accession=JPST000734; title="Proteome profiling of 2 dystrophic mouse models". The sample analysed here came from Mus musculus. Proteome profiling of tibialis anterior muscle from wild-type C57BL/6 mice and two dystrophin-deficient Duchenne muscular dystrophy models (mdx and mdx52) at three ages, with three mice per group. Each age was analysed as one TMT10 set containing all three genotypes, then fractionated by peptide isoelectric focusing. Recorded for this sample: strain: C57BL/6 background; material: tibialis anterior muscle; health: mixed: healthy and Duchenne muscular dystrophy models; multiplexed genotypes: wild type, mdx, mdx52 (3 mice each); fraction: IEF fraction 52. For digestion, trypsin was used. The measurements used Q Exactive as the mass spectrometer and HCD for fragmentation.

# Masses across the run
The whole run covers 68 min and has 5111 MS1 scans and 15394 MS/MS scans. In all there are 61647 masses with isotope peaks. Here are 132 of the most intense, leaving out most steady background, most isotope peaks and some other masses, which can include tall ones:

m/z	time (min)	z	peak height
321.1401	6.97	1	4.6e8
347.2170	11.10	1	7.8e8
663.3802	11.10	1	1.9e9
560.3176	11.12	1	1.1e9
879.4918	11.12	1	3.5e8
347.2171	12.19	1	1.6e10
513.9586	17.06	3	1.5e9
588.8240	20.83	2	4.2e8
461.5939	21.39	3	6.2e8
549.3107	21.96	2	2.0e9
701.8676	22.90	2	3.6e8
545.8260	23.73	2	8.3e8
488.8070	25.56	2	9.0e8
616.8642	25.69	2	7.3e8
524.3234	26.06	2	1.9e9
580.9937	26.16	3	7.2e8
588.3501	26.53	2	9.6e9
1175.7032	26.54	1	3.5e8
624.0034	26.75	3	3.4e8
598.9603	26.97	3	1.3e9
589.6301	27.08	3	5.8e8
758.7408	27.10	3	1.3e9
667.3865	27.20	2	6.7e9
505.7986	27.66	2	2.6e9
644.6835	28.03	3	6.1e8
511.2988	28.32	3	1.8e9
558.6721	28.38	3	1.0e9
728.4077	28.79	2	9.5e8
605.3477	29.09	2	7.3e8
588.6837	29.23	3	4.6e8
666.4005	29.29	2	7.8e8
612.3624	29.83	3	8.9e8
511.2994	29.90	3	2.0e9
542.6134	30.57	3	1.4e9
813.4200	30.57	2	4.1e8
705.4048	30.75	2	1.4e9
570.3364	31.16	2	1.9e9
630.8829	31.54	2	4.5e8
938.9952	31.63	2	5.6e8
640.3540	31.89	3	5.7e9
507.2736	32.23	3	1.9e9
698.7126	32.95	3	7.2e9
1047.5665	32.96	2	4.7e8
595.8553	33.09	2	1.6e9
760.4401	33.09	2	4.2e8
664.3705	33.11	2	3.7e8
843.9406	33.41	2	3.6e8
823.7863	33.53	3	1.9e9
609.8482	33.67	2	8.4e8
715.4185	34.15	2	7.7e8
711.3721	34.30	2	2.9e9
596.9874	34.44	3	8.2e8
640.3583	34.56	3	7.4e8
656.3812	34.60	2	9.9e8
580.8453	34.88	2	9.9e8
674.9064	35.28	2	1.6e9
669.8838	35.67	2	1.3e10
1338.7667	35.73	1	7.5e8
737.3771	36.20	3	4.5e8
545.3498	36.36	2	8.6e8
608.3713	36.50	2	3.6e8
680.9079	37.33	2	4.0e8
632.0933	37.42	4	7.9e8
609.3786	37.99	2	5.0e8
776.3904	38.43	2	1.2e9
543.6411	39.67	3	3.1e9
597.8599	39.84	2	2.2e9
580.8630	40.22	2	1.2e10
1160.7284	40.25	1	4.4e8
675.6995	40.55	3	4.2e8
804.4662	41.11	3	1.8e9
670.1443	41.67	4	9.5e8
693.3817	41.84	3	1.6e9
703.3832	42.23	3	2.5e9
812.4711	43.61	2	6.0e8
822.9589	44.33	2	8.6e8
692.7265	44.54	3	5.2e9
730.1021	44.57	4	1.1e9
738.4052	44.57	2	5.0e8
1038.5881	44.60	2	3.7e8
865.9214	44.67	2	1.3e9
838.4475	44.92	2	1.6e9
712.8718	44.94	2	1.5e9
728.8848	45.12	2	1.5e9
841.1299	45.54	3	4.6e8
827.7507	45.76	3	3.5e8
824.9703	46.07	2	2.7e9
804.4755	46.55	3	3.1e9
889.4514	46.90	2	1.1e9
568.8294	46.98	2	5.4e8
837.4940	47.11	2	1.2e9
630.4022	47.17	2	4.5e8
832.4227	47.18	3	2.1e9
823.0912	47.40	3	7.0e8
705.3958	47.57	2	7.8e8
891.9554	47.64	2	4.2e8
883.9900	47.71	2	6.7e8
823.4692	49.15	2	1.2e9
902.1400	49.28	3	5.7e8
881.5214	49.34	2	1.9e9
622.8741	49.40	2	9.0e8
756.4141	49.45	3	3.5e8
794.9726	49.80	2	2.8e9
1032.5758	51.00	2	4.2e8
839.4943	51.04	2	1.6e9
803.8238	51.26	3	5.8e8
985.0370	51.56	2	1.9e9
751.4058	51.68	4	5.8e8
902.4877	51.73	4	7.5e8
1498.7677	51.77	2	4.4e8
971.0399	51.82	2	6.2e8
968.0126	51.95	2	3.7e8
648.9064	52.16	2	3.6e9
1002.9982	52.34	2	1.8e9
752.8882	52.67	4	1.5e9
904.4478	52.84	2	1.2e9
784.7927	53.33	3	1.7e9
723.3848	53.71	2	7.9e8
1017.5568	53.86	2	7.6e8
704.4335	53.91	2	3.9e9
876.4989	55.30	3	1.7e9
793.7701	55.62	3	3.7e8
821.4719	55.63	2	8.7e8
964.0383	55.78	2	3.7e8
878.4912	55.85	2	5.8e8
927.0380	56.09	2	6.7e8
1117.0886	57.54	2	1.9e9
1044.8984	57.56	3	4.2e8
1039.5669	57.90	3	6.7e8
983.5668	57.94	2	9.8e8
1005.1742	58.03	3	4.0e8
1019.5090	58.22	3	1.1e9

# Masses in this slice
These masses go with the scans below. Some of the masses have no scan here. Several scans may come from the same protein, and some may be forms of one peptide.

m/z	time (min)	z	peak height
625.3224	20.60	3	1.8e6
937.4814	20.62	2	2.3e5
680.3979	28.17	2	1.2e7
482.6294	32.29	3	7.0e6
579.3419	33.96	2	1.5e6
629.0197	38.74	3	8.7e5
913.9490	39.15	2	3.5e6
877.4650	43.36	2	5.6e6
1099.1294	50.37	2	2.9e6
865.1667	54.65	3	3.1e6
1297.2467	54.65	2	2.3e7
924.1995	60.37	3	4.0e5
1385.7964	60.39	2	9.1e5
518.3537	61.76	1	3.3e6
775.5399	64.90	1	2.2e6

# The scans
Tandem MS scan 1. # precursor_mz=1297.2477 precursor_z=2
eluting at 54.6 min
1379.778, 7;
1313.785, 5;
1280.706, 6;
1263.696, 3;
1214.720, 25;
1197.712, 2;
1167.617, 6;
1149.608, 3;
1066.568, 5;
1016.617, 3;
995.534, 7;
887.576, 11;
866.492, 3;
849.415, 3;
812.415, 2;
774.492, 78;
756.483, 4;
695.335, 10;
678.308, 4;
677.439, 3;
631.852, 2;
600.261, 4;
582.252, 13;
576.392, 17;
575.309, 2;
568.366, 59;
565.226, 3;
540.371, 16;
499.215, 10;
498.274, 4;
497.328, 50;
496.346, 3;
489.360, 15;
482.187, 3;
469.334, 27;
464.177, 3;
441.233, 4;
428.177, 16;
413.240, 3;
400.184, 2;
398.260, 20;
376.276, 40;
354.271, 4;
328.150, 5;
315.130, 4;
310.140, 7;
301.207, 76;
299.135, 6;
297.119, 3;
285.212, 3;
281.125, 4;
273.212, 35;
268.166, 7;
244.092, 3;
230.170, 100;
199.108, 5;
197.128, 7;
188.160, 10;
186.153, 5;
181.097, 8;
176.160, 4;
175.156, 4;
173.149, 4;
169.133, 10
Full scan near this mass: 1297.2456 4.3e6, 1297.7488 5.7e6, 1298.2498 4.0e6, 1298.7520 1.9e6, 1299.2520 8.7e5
Proposed sequence: [+229.1629]-APVAPSNEATIVPTEIPTSLK[+229.1629]
Conf.: confident
Could also be: none found
From: Nascent polypeptide-associated complex subunit alpha, muscle-specific form (Naca, P70670)
Peak assignments: 169.133 = PV-CO internal, 181.097 = PT-H2O internal, 197.128 = PV internal, 199.108 = PT internal, 230.170 = tag ion, 244.092 = NE internal, 268.166 = PVA internal, 273.212 = a1, 281.125 = PSN-H2O internal, 297.119 = NEA-H2O internal, 299.135 = PSN internal, 301.207 = b1, 310.140 = PTE-H2O internal, 315.130 = NEA internal, 328.150 = PTE internal, 376.276 = y1, 398.260 = b2, 428.177 = PSNE internal, 441.233 = PTEI internal, 469.334 = a3, 489.360 = y2, 497.328 = b3, 499.215 = PSNEA internal, 540.371 = a4, 568.366 = b4, 576.392 = y3, 600.261 = PSNEAT internal, 677.439 = y4, 756.483 = y5-H2O, 774.492 = y5, 866.492 = b7, 887.576 = y6, 995.534 = b8, 1016.617 = y7, 1066.568 = b9, 1149.608 = b10-H2O, 1167.617 = b10, 1214.720 = y9, 1280.706 = b11, 1313.785 = y10, 1379.778 = b12

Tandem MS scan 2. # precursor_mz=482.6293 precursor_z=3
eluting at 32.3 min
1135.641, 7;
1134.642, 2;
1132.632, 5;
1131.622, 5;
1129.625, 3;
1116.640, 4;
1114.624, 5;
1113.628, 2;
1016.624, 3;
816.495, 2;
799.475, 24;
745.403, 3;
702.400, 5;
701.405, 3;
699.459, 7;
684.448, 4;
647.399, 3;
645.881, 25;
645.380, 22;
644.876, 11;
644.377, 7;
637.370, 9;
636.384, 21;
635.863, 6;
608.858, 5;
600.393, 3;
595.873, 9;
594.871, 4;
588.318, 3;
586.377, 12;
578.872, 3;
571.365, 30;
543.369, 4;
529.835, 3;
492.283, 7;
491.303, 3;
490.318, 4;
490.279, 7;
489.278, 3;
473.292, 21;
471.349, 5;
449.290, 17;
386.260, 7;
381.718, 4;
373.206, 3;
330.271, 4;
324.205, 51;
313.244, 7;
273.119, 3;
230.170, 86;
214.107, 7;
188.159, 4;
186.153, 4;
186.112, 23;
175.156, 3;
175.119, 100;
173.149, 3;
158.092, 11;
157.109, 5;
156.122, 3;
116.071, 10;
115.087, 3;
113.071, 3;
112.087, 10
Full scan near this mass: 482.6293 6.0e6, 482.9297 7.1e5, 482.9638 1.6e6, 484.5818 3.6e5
Proposed sequence: [+229.1629]-LK[+100.0160]LDK[+229.1629]DR
Conf.: fairly confident
Could also be: none found
From: Large ribosomal subunit protein uL24 (Rpl26, P61255)
Peak assignments: 112.087 = immonium R-NH3, 157.109 = y1-H2O, 158.092 = y1-NH3, 175.119 = y1, 230.170 = tag ion, 273.119 = y2-NH3, 324.205 = y3 2+, 373.206 = y4-NH3 2+, 381.718 = y4 2+, 543.369 = a2, 571.365 = b2, 578.872 = b5 2+, 586.377 = LDK[+229.1629] internal, 588.318 = DK[+229.1629]D internal, 636.384 = b6 2+, 647.399 = y3, 684.448 = b3, 701.405 = LDK[+229.1629]D internal, 745.403 = y4-NH3, 799.475 = b4

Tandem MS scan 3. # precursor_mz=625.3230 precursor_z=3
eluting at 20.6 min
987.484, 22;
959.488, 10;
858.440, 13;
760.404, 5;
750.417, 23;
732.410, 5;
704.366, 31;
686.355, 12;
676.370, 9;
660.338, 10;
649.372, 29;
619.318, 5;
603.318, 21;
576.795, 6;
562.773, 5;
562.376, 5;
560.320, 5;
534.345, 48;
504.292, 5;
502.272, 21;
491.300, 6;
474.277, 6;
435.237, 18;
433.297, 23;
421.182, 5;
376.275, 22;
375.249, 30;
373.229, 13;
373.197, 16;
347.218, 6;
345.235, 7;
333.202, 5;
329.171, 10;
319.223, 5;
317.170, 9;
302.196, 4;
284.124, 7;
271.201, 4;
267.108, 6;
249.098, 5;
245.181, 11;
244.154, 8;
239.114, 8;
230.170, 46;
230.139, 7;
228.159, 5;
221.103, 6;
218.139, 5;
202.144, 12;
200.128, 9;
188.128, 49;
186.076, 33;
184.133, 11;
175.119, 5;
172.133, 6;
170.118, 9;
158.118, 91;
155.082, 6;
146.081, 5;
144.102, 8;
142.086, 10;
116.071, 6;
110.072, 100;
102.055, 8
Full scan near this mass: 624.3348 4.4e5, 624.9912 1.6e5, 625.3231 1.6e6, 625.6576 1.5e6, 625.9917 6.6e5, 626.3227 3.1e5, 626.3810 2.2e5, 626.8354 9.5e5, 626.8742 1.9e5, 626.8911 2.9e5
Proposed sequence: [+229.1629]-E[+14.0157]ETTPGEHTDTGK[+229.1629]
Conf.: fairly confident
Could also be: none found
From: CapZ-interacting protein (Rcsd1, Q3UZA1)
Peak assignments: 102.055 = immonium E, 110.072 = immonium H, 155.082 = PG internal, 221.103 = HT-H2O internal, 230.170 = tag ion, 239.114 = HT internal, 249.098 = EH-H2O internal, 267.108 = EH internal, 284.124 = PGE internal, 345.235 = a1, 373.229 = b1, 376.275 = y1, 421.182 = PGEH internal, 433.297 = y2, 435.237 = y6-H2O 2+, 474.277 = a2, 502.272 = b2, 534.345 = y3, 562.773 = b8 2+, 576.795 = y9-H2O 2+, 603.318 = b3, 619.318 = precursor-H2O 3+, 649.372 = y4, 676.370 = a4, 686.355 = b4-H2O, 704.366 = b4, 732.410 = y5-H2O, 750.417 = y5, 858.440 = b6, 959.488 = a7, 987.484 = b7

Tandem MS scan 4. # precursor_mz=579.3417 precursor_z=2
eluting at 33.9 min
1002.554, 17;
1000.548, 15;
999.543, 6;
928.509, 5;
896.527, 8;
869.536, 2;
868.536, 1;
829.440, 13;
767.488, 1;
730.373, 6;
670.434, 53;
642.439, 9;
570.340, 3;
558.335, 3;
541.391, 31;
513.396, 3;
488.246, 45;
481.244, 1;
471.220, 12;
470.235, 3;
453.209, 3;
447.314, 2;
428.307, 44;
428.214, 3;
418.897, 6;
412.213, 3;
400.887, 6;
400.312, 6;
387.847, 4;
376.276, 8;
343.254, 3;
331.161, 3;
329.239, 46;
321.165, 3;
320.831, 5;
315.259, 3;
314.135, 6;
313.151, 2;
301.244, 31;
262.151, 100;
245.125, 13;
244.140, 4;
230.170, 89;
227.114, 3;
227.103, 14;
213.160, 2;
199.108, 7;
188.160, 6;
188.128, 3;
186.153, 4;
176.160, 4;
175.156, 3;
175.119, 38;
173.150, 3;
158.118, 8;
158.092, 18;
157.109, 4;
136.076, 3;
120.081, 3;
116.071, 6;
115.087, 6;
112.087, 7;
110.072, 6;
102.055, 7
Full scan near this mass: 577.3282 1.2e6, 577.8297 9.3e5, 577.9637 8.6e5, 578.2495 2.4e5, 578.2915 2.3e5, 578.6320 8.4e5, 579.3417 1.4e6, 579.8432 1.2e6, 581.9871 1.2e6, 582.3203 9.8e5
Proposed sequence: [+229.1629]-VVLEPESR
Conf.: confident
Could also be: none found
From: RNA-binding protein 27 (Rbm27, Q5SFM8)
Peak assignments: 102.055 = immonium E, 112.087 = immonium R-NH3, 157.109 = y1-H2O, 158.092 = y1-NH3, 175.119 = y1, 199.108 = EP-CO internal, 213.160 = VL internal, 227.103 = EP internal, 230.170 = tag ion, 244.140 = y2-H2O, 245.125 = y2-NH3, 262.151 = y2, 301.244 = a1, 314.135 = PES internal, 329.239 = b1, 400.312 = a2, 428.307 = b2, 470.235 = y4-H2O, 471.220 = y4-NH3, 488.246 = y4, 513.396 = a3, 541.391 = b3, 570.340 = precursor-H2O 2+, 642.439 = a4, 670.434 = b4, 730.373 = y6, 767.488 = b5, 829.440 = y7, 868.536 = a6, 896.527 = b6

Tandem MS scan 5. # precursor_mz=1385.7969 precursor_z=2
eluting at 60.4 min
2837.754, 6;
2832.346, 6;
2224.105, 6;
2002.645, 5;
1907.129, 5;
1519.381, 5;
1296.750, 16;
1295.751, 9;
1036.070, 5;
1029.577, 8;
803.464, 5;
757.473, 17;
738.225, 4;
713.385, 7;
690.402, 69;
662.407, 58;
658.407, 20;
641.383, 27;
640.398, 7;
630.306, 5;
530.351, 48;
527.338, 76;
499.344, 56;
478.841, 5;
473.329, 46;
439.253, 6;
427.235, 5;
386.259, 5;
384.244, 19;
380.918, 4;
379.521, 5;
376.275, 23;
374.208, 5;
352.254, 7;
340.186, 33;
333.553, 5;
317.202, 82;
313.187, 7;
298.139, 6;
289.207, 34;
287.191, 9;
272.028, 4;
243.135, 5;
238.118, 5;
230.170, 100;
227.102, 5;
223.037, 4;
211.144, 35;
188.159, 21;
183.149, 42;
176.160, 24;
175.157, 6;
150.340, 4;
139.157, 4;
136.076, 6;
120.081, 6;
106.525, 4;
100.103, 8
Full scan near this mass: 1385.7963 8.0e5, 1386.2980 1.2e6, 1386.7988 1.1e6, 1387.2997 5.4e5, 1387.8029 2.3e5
Proposed sequence: [+229.1629]-SPLYPLEVSFLPEAGLAVQGPK[+229.1629]
Conf.: fairly confident
Could also be: none found
From: Nascent polypeptide-associated complex subunit alpha, muscle-specific form (Naca, P70670)
Peak assignments: 120.081 = immonium F, 136.076 = immonium Y, 183.149 = PL-CO internal, 211.144 = PL internal, 227.102 = PE internal, 230.170 = tag ion, 243.135 = LE internal, 289.207 = a1, 298.139 = PEA internal, 313.187 = AGLA internal, 317.202 = b1, 340.186 = PLE internal, 374.208 = PLY internal, 376.275 = y1, 386.259 = a2, 439.253 = PLEV internal, 473.329 = y2, 499.344 = a3, 527.338 = b3, 530.351 = y3, 640.398 = y4-H2O, 641.383 = y4-NH3, 658.407 = y4, 662.407 = a4, 690.402 = b4, 713.385 = PLYPLE internal, 757.473 = y5, 1029.577 = b7, 1295.751 = y11

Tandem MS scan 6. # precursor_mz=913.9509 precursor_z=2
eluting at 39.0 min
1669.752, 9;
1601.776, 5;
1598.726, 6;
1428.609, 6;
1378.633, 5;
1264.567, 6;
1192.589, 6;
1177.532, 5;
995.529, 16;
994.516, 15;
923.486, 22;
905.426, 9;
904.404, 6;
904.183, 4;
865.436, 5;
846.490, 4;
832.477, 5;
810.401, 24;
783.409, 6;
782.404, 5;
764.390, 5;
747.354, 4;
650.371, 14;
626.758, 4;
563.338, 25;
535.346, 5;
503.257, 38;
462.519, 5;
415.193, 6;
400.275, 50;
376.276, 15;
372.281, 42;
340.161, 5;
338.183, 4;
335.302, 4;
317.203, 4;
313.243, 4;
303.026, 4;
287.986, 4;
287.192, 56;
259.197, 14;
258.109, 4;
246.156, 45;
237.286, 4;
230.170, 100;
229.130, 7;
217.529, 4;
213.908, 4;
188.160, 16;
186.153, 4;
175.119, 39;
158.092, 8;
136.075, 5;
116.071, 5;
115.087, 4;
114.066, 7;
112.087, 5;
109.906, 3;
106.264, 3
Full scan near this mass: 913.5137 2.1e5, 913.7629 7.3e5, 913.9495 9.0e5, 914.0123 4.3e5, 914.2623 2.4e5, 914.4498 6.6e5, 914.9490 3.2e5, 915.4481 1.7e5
Proposed sequence: [+229.1629]-GLYSC[+57.0215]LASNEAGEAR
Conf.: confident
Could also be: none found
From: Hemicentin-2 (Hmcn2, A2AJ76)
Peak assignments: 112.087 = immonium R-NH3, 136.075 = immonium Y, 158.092 = y1-NH3, 175.119 = y1, 229.130 = y2-NH3, 230.170 = tag ion, 246.156 = y2, 258.109 = EAG internal, 259.197 = a1, 287.192 = b1, 372.281 = a2, 400.275 = b2, 415.193 = y4-NH3, 503.257 = y5, 535.346 = a3, 563.338 = b3, 650.371 = b4, 782.404 = a5, 810.401 = b5, 904.404 = y9, 923.486 = b6, 994.516 = b7, 1177.532 = y11, 1264.567 = y12

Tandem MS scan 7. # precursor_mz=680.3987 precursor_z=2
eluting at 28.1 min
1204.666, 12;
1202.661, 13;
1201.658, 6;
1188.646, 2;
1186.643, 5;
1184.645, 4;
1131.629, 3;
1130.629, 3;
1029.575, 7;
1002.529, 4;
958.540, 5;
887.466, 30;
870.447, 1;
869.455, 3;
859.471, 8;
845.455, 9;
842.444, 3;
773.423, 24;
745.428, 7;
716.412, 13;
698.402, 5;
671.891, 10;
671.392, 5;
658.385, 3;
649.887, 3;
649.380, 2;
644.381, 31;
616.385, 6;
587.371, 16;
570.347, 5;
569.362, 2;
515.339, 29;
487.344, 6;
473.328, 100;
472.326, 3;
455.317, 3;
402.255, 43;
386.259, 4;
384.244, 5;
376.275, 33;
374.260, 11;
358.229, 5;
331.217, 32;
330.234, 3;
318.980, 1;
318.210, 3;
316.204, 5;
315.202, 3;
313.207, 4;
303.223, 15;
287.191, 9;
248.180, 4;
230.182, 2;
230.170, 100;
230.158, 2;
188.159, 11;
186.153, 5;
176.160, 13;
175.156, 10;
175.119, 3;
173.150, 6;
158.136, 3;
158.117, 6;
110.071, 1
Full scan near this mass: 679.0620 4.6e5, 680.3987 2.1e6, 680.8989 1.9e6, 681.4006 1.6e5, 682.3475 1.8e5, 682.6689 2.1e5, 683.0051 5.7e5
Proposed sequence: [+229.1629]-TALEENPK[+229.1629]
Conf.: confident
Could also be: none found
From: Phosducin-like protein 3 (Pdcl3, Q8BVF2)
Peak assignments: 230.170 = tag ion, 303.223 = a1, 331.217 = b1, 374.260 = a2, 376.275 = y1, 384.244 = b2-H2O, 402.255 = b2, 455.317 = y2-H2O, 473.328 = y2, 487.344 = a3, 515.339 = b3, 569.362 = y3-H2O, 570.347 = y3-NH3, 587.371 = y3, 616.385 = a4, 644.381 = b4, 671.392 = precursor-H2O 2+, 698.402 = y4-H2O, 716.412 = y4, 745.428 = a5, 773.423 = b5, 845.455 = y5, 859.471 = a6, 869.455 = b6-H2O, 870.447 = b6-NH3, 887.466 = b6, 958.540 = y6, 1029.575 = y7

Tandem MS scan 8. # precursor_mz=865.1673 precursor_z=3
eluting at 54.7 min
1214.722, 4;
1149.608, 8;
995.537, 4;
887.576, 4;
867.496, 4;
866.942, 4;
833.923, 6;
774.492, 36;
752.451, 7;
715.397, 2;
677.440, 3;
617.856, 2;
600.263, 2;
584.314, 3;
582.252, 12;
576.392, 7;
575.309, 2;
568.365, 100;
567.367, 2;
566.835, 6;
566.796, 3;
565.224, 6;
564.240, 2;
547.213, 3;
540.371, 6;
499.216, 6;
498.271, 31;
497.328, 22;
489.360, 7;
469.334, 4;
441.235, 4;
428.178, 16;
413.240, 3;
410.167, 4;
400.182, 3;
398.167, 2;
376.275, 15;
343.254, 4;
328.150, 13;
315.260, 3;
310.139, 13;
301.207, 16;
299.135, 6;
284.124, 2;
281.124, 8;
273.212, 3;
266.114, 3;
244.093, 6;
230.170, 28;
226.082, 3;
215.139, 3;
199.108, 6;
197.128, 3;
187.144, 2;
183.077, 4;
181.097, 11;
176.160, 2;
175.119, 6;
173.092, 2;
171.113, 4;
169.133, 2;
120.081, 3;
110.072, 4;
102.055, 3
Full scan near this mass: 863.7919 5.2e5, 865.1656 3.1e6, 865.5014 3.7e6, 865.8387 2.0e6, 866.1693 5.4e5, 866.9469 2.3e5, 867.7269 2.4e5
Same neutral mass as scan 1, in a different charge state and at about the same time. The peaks in common include that scan's b8, y1, y2, y3, y4, y5, y6 and y9.
Proposed sequence: [+229.1629]-APVAPSNEATIVPTEIPTSLK[+229.1629]
Conf.: confident
Could also be: none found
From: Nascent polypeptide-associated complex subunit alpha, muscle-specific form (Naca, P70670)
Peak assignments: 102.055 = immonium E, 169.133 = PV-CO internal, 171.113 = VA internal, 173.092 = AT internal, 181.097 = PT-H2O internal, 187.144 = TI-CO internal, 197.128 = PV internal, 199.108 = PT internal, 215.139 = TI internal, 226.082 = NE-H2O internal, 230.170 = tag ion, 244.093 = NE internal, 273.212 = a1, 281.124 = PSN-H2O internal, 299.135 = PSN internal, 301.207 = b1, 310.139 = PTE-H2O internal, 328.150 = PTE internal, 376.275 = y1, 428.178 = PSNE internal, 441.235 = PTEI internal, 469.334 = a3, 489.360 = y2, 497.328 = b3, 499.216 = PSNEA internal, 540.371 = a4, 568.365 = b4, 576.392 = y3, 600.263 = PSNEAT internal, 677.440 = y4, 752.451 = b6, 774.492 = y5, 887.576 = y6, 995.537 = b8, 1149.608 = b10-H2O, 1214.722 = y9

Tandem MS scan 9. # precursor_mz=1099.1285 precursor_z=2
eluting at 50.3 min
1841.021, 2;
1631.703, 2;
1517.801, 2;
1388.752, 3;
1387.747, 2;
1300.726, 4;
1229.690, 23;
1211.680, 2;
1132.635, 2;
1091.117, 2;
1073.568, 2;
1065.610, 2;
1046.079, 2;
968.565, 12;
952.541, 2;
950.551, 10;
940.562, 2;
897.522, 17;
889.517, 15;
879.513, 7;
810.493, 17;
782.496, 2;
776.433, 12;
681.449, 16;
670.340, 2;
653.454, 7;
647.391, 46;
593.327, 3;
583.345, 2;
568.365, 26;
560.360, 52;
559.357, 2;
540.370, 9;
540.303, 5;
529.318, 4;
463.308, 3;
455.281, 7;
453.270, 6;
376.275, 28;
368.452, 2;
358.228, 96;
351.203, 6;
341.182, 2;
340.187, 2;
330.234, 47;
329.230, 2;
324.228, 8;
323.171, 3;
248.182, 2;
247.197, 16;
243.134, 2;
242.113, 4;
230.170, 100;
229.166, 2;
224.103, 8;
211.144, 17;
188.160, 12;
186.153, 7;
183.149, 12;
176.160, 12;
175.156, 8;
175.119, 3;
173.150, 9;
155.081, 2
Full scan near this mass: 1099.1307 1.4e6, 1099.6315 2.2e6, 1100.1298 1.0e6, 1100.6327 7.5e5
Proposed sequence: [+229.1629]-QPLLESAPGSVLESPSK[+229.1629]
Conf.: confident
Could also be: none found
From: Nascent polypeptide-associated complex subunit alpha, muscle-specific form (Naca, P70670)
Peak assignments: 155.081 = PG internal, 183.149 = PL-CO internal, 211.144 = PL internal, 224.103 = PGS-H2O internal, 230.170 = tag ion, 242.113 = PGS internal, 243.134 = LE internal, 324.228 = PLL internal, 330.234 = a1, 341.182 = PGSV internal, 358.228 = b1, 376.275 = y1, 453.270 = PLLE internal, 455.281 = b2, 463.308 = y2, 540.303 = PLLES internal, 540.370 = a3, 560.360 = y3, 568.365 = b3, 647.391 = y4, 653.454 = a4, 681.449 = b4, 776.433 = y5, 782.496 = a5, 810.493 = b5, 879.513 = b6-H2O, 889.517 = y6, 897.522 = b6, 940.562 = a7, 950.551 = b7-H2O, 968.565 = b7, 1065.610 = b8, 1132.635 = y9, 1211.680 = y10-H2O, 1229.690 = y10, 1300.726 = y11

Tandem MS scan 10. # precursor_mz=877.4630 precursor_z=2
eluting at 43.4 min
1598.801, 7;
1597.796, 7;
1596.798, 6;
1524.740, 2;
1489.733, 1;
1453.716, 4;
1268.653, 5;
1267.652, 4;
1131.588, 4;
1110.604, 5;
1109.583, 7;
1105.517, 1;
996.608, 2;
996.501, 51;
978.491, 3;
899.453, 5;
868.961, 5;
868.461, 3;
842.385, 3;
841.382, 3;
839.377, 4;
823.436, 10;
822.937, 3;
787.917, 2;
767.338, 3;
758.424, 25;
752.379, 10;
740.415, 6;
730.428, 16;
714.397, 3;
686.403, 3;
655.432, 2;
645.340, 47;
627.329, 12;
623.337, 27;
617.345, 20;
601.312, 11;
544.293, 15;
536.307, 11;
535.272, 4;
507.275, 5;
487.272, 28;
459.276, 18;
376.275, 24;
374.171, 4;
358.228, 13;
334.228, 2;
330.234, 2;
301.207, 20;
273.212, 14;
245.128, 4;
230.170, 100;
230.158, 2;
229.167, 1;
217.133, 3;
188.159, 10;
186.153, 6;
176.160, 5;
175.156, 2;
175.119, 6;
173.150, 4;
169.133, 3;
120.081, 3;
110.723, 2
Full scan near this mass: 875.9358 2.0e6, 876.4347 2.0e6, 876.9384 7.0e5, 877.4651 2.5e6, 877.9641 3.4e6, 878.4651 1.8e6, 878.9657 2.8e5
Proposed sequence: [+229.1629]-AGEGTLPFESC[+57.0215]K[+229.1629]
Conf.: confident
Could also be: none found
From: ATP-binding cassette sub-family C member 9 (Abcc9, P70170)
Peak assignments: 120.081 = immonium F, 217.133 = PF-CO internal, 230.170 = tag ion, 245.128 = PF internal, 273.212 = a1, 301.207 = b1, 330.234 = a2, 358.228 = b2, 374.171 = PFE internal, 376.275 = y1, 459.276 = a3, 487.272 = b3, 536.307 = y2, 544.293 = b4, 617.345 = a5, 623.337 = y3, 627.329 = b5-H2O, 645.340 = b5, 730.428 = a6, 740.415 = b6-H2O, 752.379 = y4, 758.424 = b6, 868.461 = precursor-H2O 2+, 868.961 = precursor-H2O 2+ isotope, 899.453 = y5, 978.491 = y6-H2O, 996.501 = y6, 1109.583 = y7, 1131.588 = b9, 1267.652 = y9, 1268.653 = y9 isotope, 1453.716 = y11

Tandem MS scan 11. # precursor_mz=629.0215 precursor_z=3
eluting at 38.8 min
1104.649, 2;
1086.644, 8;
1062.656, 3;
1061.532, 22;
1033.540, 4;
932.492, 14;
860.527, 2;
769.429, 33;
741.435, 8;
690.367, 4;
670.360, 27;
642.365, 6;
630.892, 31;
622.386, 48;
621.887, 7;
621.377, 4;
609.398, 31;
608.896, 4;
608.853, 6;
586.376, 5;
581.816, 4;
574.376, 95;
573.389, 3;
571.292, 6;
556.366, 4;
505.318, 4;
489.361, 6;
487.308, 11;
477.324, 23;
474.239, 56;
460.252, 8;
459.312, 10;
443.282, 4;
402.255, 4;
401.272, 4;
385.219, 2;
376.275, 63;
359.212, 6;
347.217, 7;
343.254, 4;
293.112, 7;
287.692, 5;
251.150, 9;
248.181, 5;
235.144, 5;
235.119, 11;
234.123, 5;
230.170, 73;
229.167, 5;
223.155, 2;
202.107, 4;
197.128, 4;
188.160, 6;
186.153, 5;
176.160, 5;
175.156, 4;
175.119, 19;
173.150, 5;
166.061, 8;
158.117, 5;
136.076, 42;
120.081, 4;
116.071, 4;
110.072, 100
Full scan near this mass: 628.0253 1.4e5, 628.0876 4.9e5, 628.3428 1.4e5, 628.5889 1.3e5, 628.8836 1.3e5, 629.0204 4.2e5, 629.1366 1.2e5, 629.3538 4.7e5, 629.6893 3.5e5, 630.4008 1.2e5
Proposed sequence: [+229.1629]-EDPVVYEIHPTK[+229.1629]
Conf.: confident
Could also be: none found
From: Hepatocyte growth factor receptor (Met, P16056)
Peak assignments: 110.072 = immonium H, 136.076 = immonium Y, 197.128 = PV internal, 223.155 = IH-CO internal, 230.170 = tag ion, 235.119 = HP internal, 251.150 = IH internal, 287.692 = y3 2+, 293.112 = YE internal, 347.217 = y4-H2O 2+, 359.212 = b1, 376.275 = y1, 459.312 = y2-H2O, 474.239 = b2, 477.324 = y2, 556.366 = y3-H2O, 571.292 = b3, 574.376 = y3, 642.365 = a4, 670.360 = b4, 741.435 = a5, 769.429 = b5, 932.492 = b6, 1033.540 = a7, 1061.532 = b7

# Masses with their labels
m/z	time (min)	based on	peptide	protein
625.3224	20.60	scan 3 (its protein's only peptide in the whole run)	[+229.1629]-E[+14.0157]ETTPGEHTDTGK[+229.1629]	Rcsd1 (rests on one peptide)
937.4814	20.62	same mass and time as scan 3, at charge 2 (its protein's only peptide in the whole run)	[+229.1629]-E[+14.0157]ETTPGEHTDTGK[+229.1629]	Rcsd1 (rests on one peptide)
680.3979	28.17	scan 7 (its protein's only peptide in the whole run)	[+229.1629]-TALEENPK[+229.1629]	Pdcl3 (rests on one peptide)
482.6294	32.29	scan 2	[+229.1629]-LK[+100.0160]LDK[+229.1629]DR	Rpl26
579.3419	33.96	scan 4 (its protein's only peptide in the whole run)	[+229.1629]-VVLEPESR	Rbm27 (rests on one peptide)
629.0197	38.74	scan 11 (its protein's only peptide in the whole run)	[+229.1629]-EDPVVYEIHPTK[+229.1629]	Met (rests on one peptide)
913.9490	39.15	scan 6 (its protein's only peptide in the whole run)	[+229.1629]-GLYSC[+57.0215]LASNEAGEAR	Hmcn2 (rests on one peptide)
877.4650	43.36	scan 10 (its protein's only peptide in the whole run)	[+229.1629]-AGEGTLPFESC[+57.0215]K[+229.1629]	Abcc9 (rests on one peptide)
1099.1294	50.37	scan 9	[+229.1629]-QPLLESAPGSVLESPSK[+229.1629]	Naca
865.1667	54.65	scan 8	[+229.1629]-APVAPSNEATIVPTEIPTSLK[+229.1629]	Naca
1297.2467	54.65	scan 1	[+229.1629]-APVAPSNEATIVPTEIPTSLK[+229.1629]	Naca
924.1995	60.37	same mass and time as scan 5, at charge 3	[+229.1629]-SPLYPLEVSFLPEAGLAVQGPK[+229.1629]	Naca
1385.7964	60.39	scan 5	[+229.1629]-SPLYPLEVSFLPEAGLAVQGPK[+229.1629]	Naca
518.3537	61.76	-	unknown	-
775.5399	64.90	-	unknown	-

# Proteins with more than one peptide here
- Scans 1, 5, 8 and 9: 3 peptides of Nascent polypeptide-associated complex subunit alpha, muscle-specific form (Naca, P70670). These scans cover residues 718-739, 855-875 and 1923-1939 of its 2187 residues.